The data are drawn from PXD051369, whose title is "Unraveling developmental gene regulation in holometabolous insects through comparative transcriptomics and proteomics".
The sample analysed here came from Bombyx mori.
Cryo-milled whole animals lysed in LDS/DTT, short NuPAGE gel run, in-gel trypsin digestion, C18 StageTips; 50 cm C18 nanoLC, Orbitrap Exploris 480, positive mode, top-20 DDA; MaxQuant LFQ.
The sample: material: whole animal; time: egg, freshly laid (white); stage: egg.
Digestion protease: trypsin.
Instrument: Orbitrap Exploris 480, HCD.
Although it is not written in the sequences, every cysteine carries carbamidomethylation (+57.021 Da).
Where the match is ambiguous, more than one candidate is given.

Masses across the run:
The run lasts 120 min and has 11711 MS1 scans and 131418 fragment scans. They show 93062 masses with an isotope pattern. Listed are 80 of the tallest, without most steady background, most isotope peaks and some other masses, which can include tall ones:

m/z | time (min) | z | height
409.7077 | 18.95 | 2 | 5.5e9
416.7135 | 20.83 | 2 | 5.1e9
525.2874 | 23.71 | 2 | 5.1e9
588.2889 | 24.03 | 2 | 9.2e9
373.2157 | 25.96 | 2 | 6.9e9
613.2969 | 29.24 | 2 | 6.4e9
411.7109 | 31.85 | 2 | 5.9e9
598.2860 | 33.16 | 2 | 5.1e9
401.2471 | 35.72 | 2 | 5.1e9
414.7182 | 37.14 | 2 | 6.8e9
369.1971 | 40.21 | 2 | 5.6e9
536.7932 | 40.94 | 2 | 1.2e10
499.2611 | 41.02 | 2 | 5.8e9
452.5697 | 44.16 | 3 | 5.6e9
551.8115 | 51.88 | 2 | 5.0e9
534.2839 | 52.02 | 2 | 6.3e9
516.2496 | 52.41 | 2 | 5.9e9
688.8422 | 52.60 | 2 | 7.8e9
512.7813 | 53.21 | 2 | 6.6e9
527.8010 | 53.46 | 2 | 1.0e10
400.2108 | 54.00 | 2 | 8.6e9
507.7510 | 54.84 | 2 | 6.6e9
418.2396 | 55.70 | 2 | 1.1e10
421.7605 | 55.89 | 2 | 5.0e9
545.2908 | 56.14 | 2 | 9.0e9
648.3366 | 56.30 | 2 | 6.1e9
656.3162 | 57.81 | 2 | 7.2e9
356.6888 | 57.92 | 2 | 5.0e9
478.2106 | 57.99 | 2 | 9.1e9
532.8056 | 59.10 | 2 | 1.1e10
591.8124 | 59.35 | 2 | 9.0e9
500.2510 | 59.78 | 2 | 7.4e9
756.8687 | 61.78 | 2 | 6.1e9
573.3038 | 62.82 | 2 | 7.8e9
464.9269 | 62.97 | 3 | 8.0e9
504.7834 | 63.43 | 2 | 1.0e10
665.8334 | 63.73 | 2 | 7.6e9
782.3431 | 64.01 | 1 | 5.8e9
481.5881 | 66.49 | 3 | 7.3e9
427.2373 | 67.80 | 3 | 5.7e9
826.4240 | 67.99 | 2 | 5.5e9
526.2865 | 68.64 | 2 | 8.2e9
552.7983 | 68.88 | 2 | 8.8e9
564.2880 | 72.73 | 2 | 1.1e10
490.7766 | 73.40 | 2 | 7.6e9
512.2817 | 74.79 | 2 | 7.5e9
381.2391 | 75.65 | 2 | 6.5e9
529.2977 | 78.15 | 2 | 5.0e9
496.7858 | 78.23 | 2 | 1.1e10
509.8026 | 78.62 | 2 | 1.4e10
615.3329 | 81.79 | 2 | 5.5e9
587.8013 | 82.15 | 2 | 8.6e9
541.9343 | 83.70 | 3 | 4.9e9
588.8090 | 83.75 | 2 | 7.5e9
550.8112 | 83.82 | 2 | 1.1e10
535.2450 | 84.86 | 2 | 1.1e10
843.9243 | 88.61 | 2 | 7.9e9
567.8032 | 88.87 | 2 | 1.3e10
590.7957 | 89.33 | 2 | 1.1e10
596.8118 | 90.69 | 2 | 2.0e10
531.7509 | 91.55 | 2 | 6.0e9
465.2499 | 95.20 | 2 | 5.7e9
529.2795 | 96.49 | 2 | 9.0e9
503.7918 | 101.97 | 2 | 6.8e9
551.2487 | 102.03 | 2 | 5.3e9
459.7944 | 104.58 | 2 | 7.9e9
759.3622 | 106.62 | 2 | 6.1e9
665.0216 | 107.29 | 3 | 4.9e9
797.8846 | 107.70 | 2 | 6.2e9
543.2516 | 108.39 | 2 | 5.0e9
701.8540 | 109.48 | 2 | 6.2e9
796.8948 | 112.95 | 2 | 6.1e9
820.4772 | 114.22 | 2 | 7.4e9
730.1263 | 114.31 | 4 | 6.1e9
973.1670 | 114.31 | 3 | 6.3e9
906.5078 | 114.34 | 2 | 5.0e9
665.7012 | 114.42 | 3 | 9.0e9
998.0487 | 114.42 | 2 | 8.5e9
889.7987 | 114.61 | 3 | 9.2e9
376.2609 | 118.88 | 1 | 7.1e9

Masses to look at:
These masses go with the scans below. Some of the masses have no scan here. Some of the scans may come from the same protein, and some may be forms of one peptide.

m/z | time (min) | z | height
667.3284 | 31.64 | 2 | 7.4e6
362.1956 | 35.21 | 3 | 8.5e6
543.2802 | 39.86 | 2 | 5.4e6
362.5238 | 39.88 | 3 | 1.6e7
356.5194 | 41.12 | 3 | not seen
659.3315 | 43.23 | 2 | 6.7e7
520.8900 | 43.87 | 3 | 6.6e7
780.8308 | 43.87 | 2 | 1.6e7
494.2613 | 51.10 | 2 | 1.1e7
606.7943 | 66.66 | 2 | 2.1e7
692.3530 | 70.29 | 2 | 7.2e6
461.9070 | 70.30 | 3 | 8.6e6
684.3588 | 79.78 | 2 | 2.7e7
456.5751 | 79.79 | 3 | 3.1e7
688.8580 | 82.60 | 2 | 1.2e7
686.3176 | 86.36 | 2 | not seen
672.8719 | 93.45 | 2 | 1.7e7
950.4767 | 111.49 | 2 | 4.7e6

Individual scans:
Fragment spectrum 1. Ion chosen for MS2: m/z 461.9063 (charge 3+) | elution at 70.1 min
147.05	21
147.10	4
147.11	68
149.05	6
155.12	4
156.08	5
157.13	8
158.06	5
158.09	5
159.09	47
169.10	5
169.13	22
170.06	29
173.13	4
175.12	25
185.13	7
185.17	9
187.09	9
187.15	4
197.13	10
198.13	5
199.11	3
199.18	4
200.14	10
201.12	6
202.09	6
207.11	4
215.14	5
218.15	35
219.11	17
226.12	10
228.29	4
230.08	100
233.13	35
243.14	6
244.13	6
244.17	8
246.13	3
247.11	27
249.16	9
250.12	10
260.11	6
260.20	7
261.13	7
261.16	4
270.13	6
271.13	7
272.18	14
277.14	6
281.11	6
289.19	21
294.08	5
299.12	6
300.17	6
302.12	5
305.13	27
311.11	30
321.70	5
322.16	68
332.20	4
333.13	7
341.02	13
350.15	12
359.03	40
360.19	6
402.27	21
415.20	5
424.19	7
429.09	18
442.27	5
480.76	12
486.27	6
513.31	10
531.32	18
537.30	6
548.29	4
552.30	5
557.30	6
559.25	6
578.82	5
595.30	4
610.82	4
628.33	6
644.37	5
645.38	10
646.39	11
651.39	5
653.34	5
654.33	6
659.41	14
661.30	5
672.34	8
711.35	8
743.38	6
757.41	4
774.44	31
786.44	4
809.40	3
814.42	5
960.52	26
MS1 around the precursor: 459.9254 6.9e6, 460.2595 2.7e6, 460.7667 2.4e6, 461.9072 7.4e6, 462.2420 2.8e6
What each peak is: 147.11 y1 | 218.15 y2 | 289.19 y3 | 402.27 y4 | 531.32 y5 | 659.41 y6 | 774.44 y7 | 960.52 y8 | 480.76 y8 2+ | 537.30 y9 2+ | 610.82 y10 2+ | 311.11 b2 | 424.19 b3 | 200.14 y2-H2O | 201.12 y2-NH3 | 513.31 y5-H2O | 321.70 y6-NH3 2+ | 757.41 y7-NH3 | 578.82 y10-CH4SO 2+ | 247.11 b2-CH4SO | 360.19 b3-CH4SO | 661.30 b5-CH4SO | 415.20 int(IWD) | 442.27 int(KELA) | 559.25 int(WDKE) | 159.09 imm(W)
Possible identities:
#1 YM(+15.99)IWDKELAAK	99%

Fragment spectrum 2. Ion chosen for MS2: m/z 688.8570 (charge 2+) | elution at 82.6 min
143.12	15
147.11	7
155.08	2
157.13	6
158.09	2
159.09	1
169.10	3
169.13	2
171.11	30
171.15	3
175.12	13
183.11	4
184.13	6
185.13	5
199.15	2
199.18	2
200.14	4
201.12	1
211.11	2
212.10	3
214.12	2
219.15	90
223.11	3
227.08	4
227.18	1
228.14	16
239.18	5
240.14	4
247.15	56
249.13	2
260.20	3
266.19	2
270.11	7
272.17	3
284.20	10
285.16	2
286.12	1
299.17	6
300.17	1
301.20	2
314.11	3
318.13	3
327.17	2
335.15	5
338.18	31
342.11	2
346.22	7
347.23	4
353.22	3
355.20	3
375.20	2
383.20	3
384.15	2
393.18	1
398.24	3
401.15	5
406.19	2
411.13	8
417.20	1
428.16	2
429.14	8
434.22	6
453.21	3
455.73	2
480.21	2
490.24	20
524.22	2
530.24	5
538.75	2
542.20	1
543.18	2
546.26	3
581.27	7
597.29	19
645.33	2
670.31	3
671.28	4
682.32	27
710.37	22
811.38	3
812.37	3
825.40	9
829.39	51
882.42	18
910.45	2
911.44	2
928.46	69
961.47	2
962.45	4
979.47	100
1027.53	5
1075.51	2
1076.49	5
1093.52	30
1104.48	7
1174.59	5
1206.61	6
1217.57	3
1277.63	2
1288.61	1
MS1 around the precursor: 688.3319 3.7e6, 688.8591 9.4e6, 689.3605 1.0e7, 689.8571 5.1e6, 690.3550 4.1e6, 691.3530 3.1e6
What each peak is: 175.12 y1 | 335.15 y2 | 434.22 y3 | 597.29 y4 | 710.37 y5 | 825.40 y6 | 882.42 y7 | 979.47 y8 | 490.24 y8 2+ | 1093.52 y9 | 1206.61 y10 | 1277.63 y11 | 171.11 b2 | 284.20 b3 | 398.24 b4 | 158.09 y1-NH3 | 318.13 y2-NH3 | 417.20 y3-NH3 | 961.47 y8-H2O | 962.45 y8-NH3 | 1075.51 y9-H2O | 1076.49 y9-NH3 | 538.75 y9-NH3 2+ | 266.19 b3-H2O | 143.12 a2 | 270.11 int(PGD) | 299.17 int(AIN) | 383.20 int(PGDI) | 384.15 int(NPGD) | 546.26 int(PGDIY) | 645.33 int(PGDIYV)
Possible identities:
#1 VAINPGDIYVCR	99%

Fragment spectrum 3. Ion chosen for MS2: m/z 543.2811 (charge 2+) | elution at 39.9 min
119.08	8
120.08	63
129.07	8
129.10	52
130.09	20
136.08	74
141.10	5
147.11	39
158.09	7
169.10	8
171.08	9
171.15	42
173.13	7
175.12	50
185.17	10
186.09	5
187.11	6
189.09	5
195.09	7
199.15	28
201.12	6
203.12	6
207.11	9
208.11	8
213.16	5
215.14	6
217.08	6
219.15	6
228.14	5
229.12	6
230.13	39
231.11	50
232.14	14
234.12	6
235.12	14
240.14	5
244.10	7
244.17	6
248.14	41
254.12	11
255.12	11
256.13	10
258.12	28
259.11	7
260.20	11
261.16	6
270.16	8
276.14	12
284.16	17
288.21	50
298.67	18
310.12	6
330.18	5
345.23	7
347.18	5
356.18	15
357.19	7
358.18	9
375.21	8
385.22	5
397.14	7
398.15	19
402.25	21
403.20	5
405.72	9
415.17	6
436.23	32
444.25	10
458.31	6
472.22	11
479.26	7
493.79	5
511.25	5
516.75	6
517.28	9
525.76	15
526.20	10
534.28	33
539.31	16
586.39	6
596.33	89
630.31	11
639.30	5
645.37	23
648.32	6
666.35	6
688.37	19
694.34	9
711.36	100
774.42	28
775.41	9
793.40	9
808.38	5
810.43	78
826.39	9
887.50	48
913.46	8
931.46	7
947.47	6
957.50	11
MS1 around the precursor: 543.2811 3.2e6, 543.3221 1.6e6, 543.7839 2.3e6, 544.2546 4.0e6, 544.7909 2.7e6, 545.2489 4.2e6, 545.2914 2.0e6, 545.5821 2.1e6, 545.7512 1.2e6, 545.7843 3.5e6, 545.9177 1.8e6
What each peak is: 175.12 y1 | 288.21 y2 | 402.25 y3 | 539.31 y4 | 270.16 y4 2+ | 596.33 y5 | 298.67 y5 2+ | 711.36 y6 | 356.18 y6 2+ | 810.43 y7 | 405.72 y7 2+ | 957.50 y8 | 479.26 y8 2+ | 276.14 b2 | 375.21 b3 | 158.09 y1-NH3 | 385.22 y3-NH3 | 694.34 y6-NH3 | 793.40 y7-NH3 | 258.12 b2-H2O | 357.19 b3-H2O | 358.18 b3-NH3 | 472.22 b4-H2O | 248.14 a2 | 534.28 precursor-H2O 2+ | 228.14 int(NL) | 120.08 imm(F)
Possible identities:
#1 QFVN(+0.98)GHNLR	99%

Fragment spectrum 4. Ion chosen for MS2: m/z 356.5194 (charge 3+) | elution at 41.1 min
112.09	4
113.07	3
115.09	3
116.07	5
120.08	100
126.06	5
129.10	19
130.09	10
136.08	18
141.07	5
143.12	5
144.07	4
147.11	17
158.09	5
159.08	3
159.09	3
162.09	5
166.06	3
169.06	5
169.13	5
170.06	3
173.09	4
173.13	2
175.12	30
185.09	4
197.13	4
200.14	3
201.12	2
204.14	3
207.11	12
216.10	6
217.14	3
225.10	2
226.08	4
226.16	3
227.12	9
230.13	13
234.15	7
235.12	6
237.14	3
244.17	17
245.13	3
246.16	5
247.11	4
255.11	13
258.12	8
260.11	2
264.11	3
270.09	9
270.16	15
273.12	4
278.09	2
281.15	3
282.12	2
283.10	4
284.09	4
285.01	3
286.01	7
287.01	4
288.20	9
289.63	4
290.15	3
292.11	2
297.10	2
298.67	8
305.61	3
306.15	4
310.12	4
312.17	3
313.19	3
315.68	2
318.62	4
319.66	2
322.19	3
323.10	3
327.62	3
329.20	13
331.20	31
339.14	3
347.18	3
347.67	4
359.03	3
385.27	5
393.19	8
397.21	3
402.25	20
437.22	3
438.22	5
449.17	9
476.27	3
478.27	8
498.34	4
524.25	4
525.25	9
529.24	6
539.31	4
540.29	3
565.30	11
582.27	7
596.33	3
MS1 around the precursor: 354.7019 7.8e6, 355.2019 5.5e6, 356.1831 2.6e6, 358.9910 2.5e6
Relative to scan 3, the neutral mass is about 18.01 Da lighter. Shared peaks include scan 3's y1, y2, y3, y4, y4 2+, y5 and y5 2+.
What each peak is: 175.12 y1 | 288.20 y2 | 402.25 y3 | 539.31 y4 | 270.16 y4 2+ | 596.33 y5 | 298.67 y5 2+ | 529.24 b5 | 158.09 y1-NH3 | 347.18 y6-NH3 2+ | 112.09 imm(R-NH3) | 120.08 imm(F)
Possible identities:
#1 (-17.03)-QFVNGHNLR	98%

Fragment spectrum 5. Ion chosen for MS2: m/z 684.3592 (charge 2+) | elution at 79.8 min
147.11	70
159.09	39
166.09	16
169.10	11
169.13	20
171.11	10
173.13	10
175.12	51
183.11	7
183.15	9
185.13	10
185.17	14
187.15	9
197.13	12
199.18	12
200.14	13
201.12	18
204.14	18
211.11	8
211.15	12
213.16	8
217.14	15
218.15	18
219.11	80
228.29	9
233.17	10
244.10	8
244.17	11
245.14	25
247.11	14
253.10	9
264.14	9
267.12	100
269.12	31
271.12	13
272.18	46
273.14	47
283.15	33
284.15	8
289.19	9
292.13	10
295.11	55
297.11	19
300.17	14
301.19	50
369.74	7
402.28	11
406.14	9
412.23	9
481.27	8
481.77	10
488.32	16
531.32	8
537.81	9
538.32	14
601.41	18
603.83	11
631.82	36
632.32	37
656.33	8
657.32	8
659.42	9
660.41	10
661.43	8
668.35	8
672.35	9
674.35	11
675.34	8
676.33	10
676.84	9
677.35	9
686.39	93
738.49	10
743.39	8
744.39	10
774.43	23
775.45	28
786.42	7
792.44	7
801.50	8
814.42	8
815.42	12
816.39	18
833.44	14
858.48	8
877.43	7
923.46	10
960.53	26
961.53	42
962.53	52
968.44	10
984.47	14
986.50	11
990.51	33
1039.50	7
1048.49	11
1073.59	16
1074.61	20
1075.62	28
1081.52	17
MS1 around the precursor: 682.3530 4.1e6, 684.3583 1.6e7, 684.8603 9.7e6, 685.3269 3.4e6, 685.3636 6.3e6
Relative to scan 1, this peptide measures about 15.99 Da lighter. Recurring here: that scan's y1, y2, y3, y4, y5, y6, y7 and y8. Moved by the same mass: scan 1's b2 to 295.11.
What each peak is: 147.11 y1 | 218.15 y2 | 289.19 y3 | 402.28 y4 | 531.32 y5 | 659.42 y6 | 774.43 y7 | 960.53 y8 | 1073.59 y9 | 295.11 b2 | 200.14 y2-H2O | 201.12 y2-NH3 | 267.12 a2 | 675.34 precursor-H2O 2+ | 159.09 imm(W)
Possible identities:
#1 YMIWDKELAAK	99%

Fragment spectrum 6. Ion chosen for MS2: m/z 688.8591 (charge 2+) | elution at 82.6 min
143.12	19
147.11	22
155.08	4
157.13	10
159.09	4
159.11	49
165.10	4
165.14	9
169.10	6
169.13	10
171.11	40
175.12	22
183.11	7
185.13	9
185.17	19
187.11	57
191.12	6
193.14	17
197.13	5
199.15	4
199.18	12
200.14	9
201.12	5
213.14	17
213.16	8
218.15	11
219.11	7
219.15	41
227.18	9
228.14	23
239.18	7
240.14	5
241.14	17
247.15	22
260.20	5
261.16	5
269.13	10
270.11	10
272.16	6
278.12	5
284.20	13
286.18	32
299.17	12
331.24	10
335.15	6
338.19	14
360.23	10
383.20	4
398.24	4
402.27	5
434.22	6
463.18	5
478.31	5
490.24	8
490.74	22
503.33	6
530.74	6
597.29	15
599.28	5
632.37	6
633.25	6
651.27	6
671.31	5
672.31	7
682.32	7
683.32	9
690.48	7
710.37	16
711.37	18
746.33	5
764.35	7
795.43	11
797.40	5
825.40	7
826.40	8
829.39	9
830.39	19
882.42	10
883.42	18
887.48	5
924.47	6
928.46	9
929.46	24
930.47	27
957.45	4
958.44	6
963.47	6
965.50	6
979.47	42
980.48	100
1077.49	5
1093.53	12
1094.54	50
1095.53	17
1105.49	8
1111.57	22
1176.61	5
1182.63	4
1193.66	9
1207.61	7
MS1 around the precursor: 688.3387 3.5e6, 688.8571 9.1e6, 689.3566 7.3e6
Same precursor as scan 2 and at about the same time. The peaks in common include scan 2's y3, y4, y5, y6, y7, y8, y8 2+ and y9.
What each peak is: 175.12 y1 | 335.15 y2 | 434.22 y3 | 597.29 y4 | 710.37 y5 | 825.40 y6 | 882.42 y7 | 979.47 y8 | 490.24 y8 2+ | 1093.53 y9 | 171.11 b2 | 284.20 b3 | 398.24 b4 | 143.12 a2
Possible identities:
#1 VAINPGDIYVCR	99%

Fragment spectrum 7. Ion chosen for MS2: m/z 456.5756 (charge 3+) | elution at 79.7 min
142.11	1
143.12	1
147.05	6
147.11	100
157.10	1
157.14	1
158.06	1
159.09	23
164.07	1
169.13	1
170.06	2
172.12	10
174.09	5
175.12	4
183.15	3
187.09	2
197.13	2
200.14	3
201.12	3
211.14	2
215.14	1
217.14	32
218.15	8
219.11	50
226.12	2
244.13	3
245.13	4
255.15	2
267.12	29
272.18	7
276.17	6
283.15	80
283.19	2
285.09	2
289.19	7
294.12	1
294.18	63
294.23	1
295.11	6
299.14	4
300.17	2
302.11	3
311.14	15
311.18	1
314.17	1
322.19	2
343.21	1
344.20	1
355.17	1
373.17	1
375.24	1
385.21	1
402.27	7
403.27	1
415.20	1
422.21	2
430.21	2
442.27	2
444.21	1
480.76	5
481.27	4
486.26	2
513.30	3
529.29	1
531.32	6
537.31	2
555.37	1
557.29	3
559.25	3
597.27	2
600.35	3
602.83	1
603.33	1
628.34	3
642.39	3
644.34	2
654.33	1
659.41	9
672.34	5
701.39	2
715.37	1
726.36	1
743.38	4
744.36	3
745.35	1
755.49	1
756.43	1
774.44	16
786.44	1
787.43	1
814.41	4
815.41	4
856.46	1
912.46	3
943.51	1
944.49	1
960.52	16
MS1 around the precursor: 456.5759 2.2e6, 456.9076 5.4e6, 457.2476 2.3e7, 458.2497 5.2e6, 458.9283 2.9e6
Same neutral mass as scan 5, at another charge and at about the same time. Recurring here: that scan's y1, y2, y3, y4, y5, y6, y7 and y8.
What each peak is: 147.11 y1 | 218.15 y2 | 289.19 y3 | 402.27 y4 | 531.32 y5 | 659.41 y6 | 774.44 y7 | 960.52 y8 | 480.76 y8 2+ | 537.31 y9 2+ | 602.83 y10 2+ | 295.11 b2 | 200.14 y2-H2O | 201.12 y2-NH3 | 513.30 y5-H2O | 756.43 y7-H2O | 267.12 a2 | 314.17 int(ELA) | 355.17 int(DKE-H2O) | 373.17 int(DKE) | 385.21 int(ELAA) | 415.20 int(IWD) | 430.21 int(WDK) | 442.27 int(KELA) | 486.26 int(DKEL) | 559.25 int(WDKE) | 159.09 imm(W) | 603.33 y10 2+ isotope
Possible identities:
#1 YMIWDKELAAK	99%

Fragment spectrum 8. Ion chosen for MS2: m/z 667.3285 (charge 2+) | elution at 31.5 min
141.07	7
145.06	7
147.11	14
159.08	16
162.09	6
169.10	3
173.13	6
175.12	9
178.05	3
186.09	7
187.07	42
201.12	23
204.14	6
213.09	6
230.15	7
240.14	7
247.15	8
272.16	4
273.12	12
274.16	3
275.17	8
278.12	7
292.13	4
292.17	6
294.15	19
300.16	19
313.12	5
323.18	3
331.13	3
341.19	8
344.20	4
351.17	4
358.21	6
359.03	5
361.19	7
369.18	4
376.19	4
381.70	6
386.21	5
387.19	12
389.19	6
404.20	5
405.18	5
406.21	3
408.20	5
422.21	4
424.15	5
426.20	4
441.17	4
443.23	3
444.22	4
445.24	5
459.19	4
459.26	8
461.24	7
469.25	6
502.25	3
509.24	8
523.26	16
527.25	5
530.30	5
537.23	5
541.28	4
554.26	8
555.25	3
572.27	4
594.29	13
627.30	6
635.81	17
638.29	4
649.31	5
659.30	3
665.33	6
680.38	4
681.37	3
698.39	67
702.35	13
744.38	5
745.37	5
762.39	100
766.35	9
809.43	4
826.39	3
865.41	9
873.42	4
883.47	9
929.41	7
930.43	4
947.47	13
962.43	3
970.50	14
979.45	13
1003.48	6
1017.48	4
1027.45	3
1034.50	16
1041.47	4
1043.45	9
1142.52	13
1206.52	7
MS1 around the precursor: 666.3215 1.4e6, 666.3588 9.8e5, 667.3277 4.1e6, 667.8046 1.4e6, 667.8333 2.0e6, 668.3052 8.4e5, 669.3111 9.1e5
What each peak is: 147.11 y1 | 294.15 y2 | 422.21 y3 | 523.26 y4 | 594.29 y5 | 665.33 y6 | 762.39 y7 | 381.70 y7 2+ | 947.47 y9 | 1034.50 y10 | 187.07 b2 | 300.16 b3 | 387.19 b4 | 444.22 b5 | 572.27 b6 | 230.15 y2-CH4SO | 404.20 y3-H2O | 405.18 y3-NH3 | 459.26 y4-CH4SO | 530.30 y5-CH4SO | 698.39 y7-CH4SO | 744.38 y7-H2O | 745.37 y7-NH3 | 873.42 y8-NH3 | 883.47 y9-CH4SO | 970.50 y10-CH4SO | 1017.48 y10-NH3 | 509.24 y10-NH3 2+ | 369.18 b4-H2O | 426.20 b5-H2O | 554.26 b6-H2O | 159.08 a2 | 272.16 a3 | 145.06 int(SG) | 169.10 int(PA) | 173.13 int(IS-CO) | 186.09 int(GQ) | 201.12 int(IS) | 240.14 int(PAA) | 273.12 int(SGQ) | 341.19 int(PAAT) | 386.21 int(ISGQ) | 469.25 int(PAATQ)
Possible identities:
#1 GEISGQPAATQM(+15.99)K	99%
Likely co-fragmented peptide: KYNYGAETNM(+15.99)K [z=2] - 292.17 b2 | 406.21 b3 | 408.20 y3 | 638.29 y5 | 766.35 y7 | 929.41 y8 | 1041.47 b9 | 1043.45 y9 | 1206.52 y10

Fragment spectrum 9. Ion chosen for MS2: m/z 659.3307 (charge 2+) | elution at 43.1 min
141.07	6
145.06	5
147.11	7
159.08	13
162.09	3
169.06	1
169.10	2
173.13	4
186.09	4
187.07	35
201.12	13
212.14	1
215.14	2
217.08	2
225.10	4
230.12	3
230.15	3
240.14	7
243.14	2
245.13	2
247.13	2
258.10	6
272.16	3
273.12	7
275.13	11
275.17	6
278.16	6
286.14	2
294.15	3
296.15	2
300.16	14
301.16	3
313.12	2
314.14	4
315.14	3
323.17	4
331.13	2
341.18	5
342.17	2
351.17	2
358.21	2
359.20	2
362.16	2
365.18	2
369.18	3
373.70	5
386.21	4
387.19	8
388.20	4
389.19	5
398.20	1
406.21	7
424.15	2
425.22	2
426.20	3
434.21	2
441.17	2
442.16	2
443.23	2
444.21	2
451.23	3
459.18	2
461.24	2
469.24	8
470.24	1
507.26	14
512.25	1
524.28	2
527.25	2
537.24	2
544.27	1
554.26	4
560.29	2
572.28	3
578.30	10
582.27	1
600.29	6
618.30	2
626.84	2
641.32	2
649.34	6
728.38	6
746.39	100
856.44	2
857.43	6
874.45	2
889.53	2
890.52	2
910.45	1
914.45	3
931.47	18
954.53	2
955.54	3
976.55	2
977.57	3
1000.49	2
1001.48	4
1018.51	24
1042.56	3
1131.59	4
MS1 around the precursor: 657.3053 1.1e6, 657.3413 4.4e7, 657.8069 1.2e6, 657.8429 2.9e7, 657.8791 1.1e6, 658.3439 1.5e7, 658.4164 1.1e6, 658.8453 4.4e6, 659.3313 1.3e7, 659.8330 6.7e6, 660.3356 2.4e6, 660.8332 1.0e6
Compared with scan 8, this peptide measures about 16.00 Da lighter. The peaks in common include that scan's b2, b3, b4, b5, b6 and y1. Shifted by that mass: that scan's y2 to 278.16, y3 to 406.21, y4 to 507.26, y5 to 578.30, y6 to 649.34.
What each peak is: 147.11 y1 | 278.16 y2 | 406.21 y3 | 507.26 y4 | 578.30 y5 | 649.34 y6 | 746.39 y7 | 373.70 y7 2+ | 874.45 y8 | 931.47 y9 | 1018.51 y10 | 1131.59 y11 | 187.07 b2 | 300.16 b3 | 387.19 b4 | 444.21 b5 | 572.28 b6 | 388.20 y3-H2O | 389.19 y3-NH3 | 560.29 y5-H2O | 728.38 y7-H2O | 365.18 y7-NH3 2+ | 856.44 y8-H2O | 857.43 y8-NH3 | 914.45 y9-NH3 | 1000.49 y10-H2O | 1001.48 y10-NH3 | 169.06 b2-H2O | 369.18 b4-H2O | 426.20 b5-H2O | 554.26 b6-H2O | 159.08 a2 | 272.16 a3 | 359.20 a4 | 544.27 a6 | 145.06 int(SG) | 169.10 int(PA) | 173.13 int(IS-CO) | 186.09 int(GQ) | 201.12 int(IS) | 215.14 int(EI-CO) | 240.14 int(PAA) | 243.14 int(EI) | 273.12 int(SGQ) | 301.16 int(ATQ) | 341.18 int(PAAT) | 386.21 int(ISGQ) | 469.24 int(PAATQ) | 600.29 int(PAATQM)
Possible identities:
#1 GEISGQPAATQMK	99%

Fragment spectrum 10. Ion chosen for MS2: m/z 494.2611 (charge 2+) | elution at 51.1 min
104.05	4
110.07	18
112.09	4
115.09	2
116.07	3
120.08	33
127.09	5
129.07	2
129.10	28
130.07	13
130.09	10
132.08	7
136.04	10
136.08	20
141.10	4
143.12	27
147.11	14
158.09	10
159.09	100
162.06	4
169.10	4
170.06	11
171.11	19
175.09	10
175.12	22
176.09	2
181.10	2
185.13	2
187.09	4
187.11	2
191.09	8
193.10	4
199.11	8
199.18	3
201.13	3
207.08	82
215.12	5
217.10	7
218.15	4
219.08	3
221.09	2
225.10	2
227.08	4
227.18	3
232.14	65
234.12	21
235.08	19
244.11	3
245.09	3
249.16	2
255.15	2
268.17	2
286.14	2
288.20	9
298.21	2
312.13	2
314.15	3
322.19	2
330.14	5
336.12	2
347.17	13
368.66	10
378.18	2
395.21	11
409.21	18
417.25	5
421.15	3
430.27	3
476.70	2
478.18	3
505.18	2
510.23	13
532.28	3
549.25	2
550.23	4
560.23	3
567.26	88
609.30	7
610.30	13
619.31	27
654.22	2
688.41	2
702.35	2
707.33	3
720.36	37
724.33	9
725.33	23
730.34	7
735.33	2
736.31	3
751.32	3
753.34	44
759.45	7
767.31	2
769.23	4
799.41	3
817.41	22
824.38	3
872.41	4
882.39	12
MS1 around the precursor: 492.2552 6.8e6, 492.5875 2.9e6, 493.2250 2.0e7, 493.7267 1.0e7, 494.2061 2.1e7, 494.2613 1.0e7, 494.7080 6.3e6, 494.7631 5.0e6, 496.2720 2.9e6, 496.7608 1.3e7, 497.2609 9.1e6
What each peak is: 175.12 y1 | 288.20 y2 | 417.25 y3 | 532.28 y4 | 619.31 y5 | 720.36 y6 | 817.41 y7 | 409.21 y7 2+ | 171.11 b2 | 268.17 b3 | 158.09 y1-NH3 | 702.35 y6-H2O | 143.12 a2 | 112.09 imm(R-NH3)
Possible identities:
#1 GLPTSDEIR	99%

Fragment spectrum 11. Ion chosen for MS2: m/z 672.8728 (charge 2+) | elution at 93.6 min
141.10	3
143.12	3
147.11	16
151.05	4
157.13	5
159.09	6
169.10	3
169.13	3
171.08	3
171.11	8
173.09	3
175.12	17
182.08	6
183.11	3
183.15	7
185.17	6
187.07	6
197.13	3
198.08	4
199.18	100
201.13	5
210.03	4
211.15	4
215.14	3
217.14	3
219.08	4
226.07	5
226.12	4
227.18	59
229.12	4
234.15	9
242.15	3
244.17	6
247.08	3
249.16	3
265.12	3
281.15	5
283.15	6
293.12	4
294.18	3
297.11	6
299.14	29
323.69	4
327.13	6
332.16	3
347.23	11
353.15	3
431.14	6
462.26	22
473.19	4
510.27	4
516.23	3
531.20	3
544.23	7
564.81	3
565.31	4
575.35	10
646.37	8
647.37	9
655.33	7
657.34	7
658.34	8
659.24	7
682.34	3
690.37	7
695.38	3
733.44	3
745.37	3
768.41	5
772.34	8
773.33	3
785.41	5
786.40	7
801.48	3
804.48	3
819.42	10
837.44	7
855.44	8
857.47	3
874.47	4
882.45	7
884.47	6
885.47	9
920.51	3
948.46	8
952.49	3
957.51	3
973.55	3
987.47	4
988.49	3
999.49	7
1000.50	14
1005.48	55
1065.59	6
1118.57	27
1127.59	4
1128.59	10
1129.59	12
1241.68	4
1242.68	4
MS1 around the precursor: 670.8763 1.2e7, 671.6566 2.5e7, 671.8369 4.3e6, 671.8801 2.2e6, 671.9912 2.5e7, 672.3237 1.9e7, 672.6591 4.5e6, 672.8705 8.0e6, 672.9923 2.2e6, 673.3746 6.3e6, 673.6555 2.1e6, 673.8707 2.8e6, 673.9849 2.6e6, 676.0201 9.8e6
What each peak is: 147.11 y1 | 234.15 y2 | 347.23 y3 | 462.26 y4 | 575.35 y5 | 690.37 y6 | 819.42 y7 | 948.46 y8 | 1005.48 y9 | 1118.57 y10 | 227.18 b2 | 987.47 y9-H2O | 199.18 a2 | 143.12 int(IG-CO) | 171.11 int(IG) | 183.11 int(LS-H2O) | 187.07 int(GE) | 201.13 int(LS) | 229.12 int(DI) | 431.14 int(GEED) | 473.19 int(EDID)
Possible identities:
#1 LLIGEEDIDLSK	99%

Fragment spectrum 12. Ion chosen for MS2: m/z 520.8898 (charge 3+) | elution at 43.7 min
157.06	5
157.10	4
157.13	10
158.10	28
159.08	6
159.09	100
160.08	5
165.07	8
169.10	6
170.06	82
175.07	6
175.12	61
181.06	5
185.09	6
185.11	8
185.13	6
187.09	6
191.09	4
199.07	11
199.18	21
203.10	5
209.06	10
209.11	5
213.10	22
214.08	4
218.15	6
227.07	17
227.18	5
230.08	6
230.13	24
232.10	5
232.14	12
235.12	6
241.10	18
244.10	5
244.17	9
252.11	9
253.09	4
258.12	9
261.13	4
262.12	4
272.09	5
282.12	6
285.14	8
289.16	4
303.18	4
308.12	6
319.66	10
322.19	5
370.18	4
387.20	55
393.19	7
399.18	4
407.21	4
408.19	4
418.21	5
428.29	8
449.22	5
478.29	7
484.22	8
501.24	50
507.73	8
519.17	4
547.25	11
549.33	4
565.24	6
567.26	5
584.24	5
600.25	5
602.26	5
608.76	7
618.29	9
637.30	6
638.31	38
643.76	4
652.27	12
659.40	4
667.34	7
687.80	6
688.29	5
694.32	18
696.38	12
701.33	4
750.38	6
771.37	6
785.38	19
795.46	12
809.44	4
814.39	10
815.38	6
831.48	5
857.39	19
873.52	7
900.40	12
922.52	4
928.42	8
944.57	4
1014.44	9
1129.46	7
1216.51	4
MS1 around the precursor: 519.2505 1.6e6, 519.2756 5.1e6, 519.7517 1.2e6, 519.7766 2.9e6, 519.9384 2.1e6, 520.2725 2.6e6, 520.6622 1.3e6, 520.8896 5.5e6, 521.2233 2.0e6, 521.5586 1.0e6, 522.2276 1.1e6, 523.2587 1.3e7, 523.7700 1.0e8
What each peak is: 175.12 y1 | 387.20 y3 | 501.24 y4 | 638.31 y5 | 319.66 y5 2+ | 785.38 y6 | 393.19 y6 2+ | 900.40 y7 | 1014.44 y8 | 507.73 y8 2+ | 1129.46 y9 | 565.24 y9 2+ | 1216.51 y10 | 608.76 y10 2+ | 652.27 y11 2+ | 687.80 y12 2+ | 258.12 b2 | 370.18 y3-NH3 | 484.22 y4-NH3 | 600.25 y10-NH3 2+ | 643.76 y11-NH3 2+ | 230.13 a2 | 157.06 int(SS-H2O) | 159.08 int(AS) | 175.07 int(SS) | 252.11 int(HN) | 285.14 int(FH) | 399.18 int(FHN) | 159.09 imm(W)
Possible identities:
#1 WASSDNDFHNPDR	99%

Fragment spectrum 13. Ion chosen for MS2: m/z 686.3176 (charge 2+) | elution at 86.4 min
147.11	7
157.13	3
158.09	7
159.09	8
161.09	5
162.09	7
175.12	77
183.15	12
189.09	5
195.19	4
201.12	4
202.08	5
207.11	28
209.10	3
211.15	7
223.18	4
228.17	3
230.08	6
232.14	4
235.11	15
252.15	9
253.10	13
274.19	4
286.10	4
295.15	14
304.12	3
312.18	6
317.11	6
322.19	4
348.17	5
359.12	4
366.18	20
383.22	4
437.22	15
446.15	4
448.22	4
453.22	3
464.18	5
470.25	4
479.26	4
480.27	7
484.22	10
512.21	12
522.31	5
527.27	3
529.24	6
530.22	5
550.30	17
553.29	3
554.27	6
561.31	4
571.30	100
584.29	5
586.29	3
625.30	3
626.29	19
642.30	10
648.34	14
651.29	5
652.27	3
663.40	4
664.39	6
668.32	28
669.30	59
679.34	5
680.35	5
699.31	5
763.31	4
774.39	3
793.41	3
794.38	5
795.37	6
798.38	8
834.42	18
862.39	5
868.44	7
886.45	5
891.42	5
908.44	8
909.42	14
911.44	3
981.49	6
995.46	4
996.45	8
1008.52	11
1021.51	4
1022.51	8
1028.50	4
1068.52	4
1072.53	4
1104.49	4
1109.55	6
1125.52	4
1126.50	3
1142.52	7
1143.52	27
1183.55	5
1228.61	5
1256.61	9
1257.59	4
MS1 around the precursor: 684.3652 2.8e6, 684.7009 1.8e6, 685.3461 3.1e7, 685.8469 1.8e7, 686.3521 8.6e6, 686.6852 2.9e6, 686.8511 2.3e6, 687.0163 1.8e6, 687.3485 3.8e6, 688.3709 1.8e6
What each peak is: 175.12 y1 | 232.14 y2 | 448.22 y4 | 561.31 y5 | 648.34 y6 | 834.42 y7 | 981.49 y8 | 1068.52 y9 | 1183.55 y10 | 189.09 b2 | 304.12 b3 | 158.09 y1-NH3 | 286.10 b3-H2O | 161.09 a2 | 159.09 imm(W)
Possible identities:
#1 TSDSFWSLSEGR	99%
Likely co-fragmented peptide: LATYHAQTVPLVDYYM(+15.99)R [z=3] - 763.31 y5 | 862.39 y6 | 886.45 b8 | 1072.53 y8

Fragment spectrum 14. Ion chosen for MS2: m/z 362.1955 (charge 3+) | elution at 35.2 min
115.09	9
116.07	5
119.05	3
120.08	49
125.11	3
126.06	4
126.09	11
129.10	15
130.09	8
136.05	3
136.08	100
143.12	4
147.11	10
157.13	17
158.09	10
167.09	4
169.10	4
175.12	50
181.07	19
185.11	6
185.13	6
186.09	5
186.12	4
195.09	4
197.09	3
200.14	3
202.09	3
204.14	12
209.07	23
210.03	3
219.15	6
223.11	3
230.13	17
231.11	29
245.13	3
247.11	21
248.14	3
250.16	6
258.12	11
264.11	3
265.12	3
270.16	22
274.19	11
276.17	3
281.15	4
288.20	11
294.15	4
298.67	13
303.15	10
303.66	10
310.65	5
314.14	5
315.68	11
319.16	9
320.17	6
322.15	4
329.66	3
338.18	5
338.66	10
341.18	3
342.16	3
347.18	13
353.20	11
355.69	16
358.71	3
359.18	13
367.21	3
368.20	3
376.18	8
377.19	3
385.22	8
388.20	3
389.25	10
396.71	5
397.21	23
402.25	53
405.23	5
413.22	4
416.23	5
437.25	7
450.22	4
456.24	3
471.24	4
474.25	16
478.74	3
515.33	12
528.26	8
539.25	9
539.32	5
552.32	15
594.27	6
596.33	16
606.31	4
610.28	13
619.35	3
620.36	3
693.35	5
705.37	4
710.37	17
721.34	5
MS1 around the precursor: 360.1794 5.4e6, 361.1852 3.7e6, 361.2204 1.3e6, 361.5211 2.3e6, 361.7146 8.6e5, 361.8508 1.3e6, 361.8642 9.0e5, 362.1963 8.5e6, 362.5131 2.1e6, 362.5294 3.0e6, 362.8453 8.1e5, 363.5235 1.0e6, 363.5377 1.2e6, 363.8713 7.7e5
Relative to scan 3, this peptide measures about 0.98 Da lighter. The peaks in common include that scan's y1, y2, y3, y4 2+, y5 and y5 2+. Moved by the same mass, divided by the ion's charge: scan 3's y6 to 710.37, y6 2+ to 355.69, y7 2+ to 405.23.
What each peak is: 175.12 y1 | 288.20 y2 | 402.25 y3 | 270.16 y4 2+ | 596.33 y5 | 298.67 y5 2+ | 710.37 y6 | 355.69 y6 2+ | 405.23 y7 2+ | 158.09 y1-NH3 | 385.22 y3-NH3 | 693.35 y6-NH3 | 347.18 y6-NH3 2+ | 396.71 y7-NH3 2+ | 258.12 b2-H2O | 471.24 b4-H2O | 528.26 b5-H2O | 248.14 a2 | 120.08 imm(F)
Possible identities:
#1 QFVNGHNLR	99%

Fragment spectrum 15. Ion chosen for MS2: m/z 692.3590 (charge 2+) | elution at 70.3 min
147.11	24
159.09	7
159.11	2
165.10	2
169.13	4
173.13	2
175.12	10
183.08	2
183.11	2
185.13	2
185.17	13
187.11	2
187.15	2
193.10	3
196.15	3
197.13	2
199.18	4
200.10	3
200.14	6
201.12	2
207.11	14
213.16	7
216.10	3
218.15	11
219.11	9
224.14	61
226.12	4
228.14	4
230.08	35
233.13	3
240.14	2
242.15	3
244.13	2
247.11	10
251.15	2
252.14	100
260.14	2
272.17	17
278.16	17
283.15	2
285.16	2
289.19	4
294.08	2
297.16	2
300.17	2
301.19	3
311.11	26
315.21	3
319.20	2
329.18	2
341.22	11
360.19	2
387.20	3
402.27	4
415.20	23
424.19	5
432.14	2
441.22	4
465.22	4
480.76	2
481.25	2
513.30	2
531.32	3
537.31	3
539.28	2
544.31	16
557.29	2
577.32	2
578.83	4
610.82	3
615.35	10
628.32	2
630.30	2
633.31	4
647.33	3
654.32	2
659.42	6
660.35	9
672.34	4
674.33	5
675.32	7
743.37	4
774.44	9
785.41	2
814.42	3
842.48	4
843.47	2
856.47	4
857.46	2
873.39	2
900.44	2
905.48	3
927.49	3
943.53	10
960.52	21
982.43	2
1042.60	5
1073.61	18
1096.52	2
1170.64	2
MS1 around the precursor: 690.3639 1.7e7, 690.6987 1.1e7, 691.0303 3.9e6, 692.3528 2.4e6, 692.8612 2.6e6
The same neutral mass as scan 1, in a different charge state and at about the same time. Shared peaks include that scan's y4, y5, y6, y7, y8, y8 2+, y9 2+ and y10 2+.
What each peak is: 147.11 y1 | 218.15 y2 | 289.19 y3 | 402.27 y4 | 531.32 y5 | 659.42 y6 | 774.44 y7 | 960.52 y8 | 480.76 y8 2+ | 1073.61 y9 | 537.31 y9 2+ | 610.82 y10 2+ | 311.11 b2 | 424.19 b3 | 982.43 b7 | 200.14 y2-H2O | 201.12 y2-NH3 | 513.30 y5-H2O | 578.83 y10-CH4SO 2+ | 247.11 b2-CH4SO | 360.19 b3-CH4SO | 415.20 int(IWD) | 159.09 imm(W)
Possible identities:
#1 YM(+15.99)IWDKELAAK	99%

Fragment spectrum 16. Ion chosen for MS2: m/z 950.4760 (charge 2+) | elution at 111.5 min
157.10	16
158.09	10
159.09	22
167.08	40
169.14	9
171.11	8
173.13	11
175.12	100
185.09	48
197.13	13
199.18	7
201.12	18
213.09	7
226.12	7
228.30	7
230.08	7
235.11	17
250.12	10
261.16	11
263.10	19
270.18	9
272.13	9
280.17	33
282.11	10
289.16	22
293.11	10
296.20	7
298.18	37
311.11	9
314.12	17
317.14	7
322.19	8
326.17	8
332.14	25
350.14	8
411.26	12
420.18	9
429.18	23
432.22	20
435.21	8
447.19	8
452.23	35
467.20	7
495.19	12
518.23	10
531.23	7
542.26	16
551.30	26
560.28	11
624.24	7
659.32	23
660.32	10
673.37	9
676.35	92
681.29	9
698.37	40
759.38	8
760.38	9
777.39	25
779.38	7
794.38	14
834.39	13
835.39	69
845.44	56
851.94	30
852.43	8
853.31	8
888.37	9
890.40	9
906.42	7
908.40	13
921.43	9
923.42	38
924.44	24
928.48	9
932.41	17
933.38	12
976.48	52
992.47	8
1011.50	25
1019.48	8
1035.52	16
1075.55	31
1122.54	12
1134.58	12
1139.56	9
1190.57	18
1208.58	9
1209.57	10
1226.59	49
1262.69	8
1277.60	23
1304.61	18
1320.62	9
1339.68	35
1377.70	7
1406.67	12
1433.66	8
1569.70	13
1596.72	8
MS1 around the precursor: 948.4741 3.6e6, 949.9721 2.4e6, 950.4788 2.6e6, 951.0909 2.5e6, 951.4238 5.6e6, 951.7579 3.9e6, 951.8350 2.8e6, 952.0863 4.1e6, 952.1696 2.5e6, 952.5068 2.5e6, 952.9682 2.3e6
What each peak is: 261.16 y2 | 432.22 y4 | 676.35 y6 | 777.39 y7 | 1011.50 y9 | 1139.56 y10 | 1226.59 y11 | 1339.68 y12 | 263.10 b2 | 447.19 b4 | 560.28 b5 | 673.37 b6 | 760.38 b7 | 659.32 y6-NH3 | 759.38 y7-H2O | 1208.58 y11-H2O | 1209.57 y11-NH3 | 429.18 b4-H2O | 542.26 b5-H2O | 235.11 a2 | 280.17 int(PSI-H2O) | 298.18 int(PSI) | 411.26 int(PSIL)
Possible identities:
#1 FDPSILSQSFTPFGNNK with an M+1 precursor	99%

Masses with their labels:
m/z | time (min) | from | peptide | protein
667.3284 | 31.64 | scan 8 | GEISGQPAATQM(+15.99)K | SCP-related protein (Q152R4)
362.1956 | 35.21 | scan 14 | QFVNGHNLR | SCP-related protein (Q152R4)
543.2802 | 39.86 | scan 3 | QFVN(+0.98)GHNLR | SCP-related protein (Q152R4)
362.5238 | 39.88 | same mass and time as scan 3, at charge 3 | QFVN(+0.98)GHNLR | SCP-related protein (Q152R4)
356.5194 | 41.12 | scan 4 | (-17.03)-QFVNGHNLR | SCP-related protein (Q152R4)
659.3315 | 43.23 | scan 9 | GEISGQPAATQMK | SCP-related protein (Q152R4)
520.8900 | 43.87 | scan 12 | WASSDNDFHNPDR | SCP-related protein (Q152R4)
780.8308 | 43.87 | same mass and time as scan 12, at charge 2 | WASSDNDFHNPDR | SCP-related protein (Q152R4)
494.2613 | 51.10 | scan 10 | GLPTSDEIR | CS domain-containing protein (A0A8R2AJ54)
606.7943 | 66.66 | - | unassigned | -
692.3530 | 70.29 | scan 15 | YM(+15.99)IWDKELAAK | SCP-related protein (Q152R4)
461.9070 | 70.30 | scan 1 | YM(+15.99)IWDKELAAK | SCP-related protein (Q152R4)
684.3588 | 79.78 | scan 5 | YMIWDKELAAK | SCP-related protein (Q152R4)
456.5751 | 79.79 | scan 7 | YMIWDKELAAK | SCP-related protein (Q152R4)
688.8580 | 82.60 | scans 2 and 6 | VAINPGDIYVCR | CS domain-containing protein (A0A8R2AJ54)
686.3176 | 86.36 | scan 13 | TSDSFWSLSEGR | CS domain-containing protein (A0A8R2AJ54)
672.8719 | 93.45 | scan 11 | LLIGEEDIDLSK | CS domain-containing protein (A0A8R2AJ54)
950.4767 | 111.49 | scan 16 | FDPSILSQSFTPFGNNK with an M+1 precursor | CS domain-containing protein (A0A8R2AJ54)

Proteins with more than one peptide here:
- Scans 1, 3, 4, 5, 7, 8, 9, 12, 14 and 15: 4 peptides of SCP-related protein (733073, Q152R4). These scans cover residues 32-40, 47-70 and 74-86 of its 216 residues.
- Scans 2, 6, 10, 11, 13 and 16: 5 peptides of CS domain-containing protein (101739345, A0A8R2AJ54). These scans cover residues 184-195, 212-223, 239-250, 281-289 and 310-326 of its 326 residues.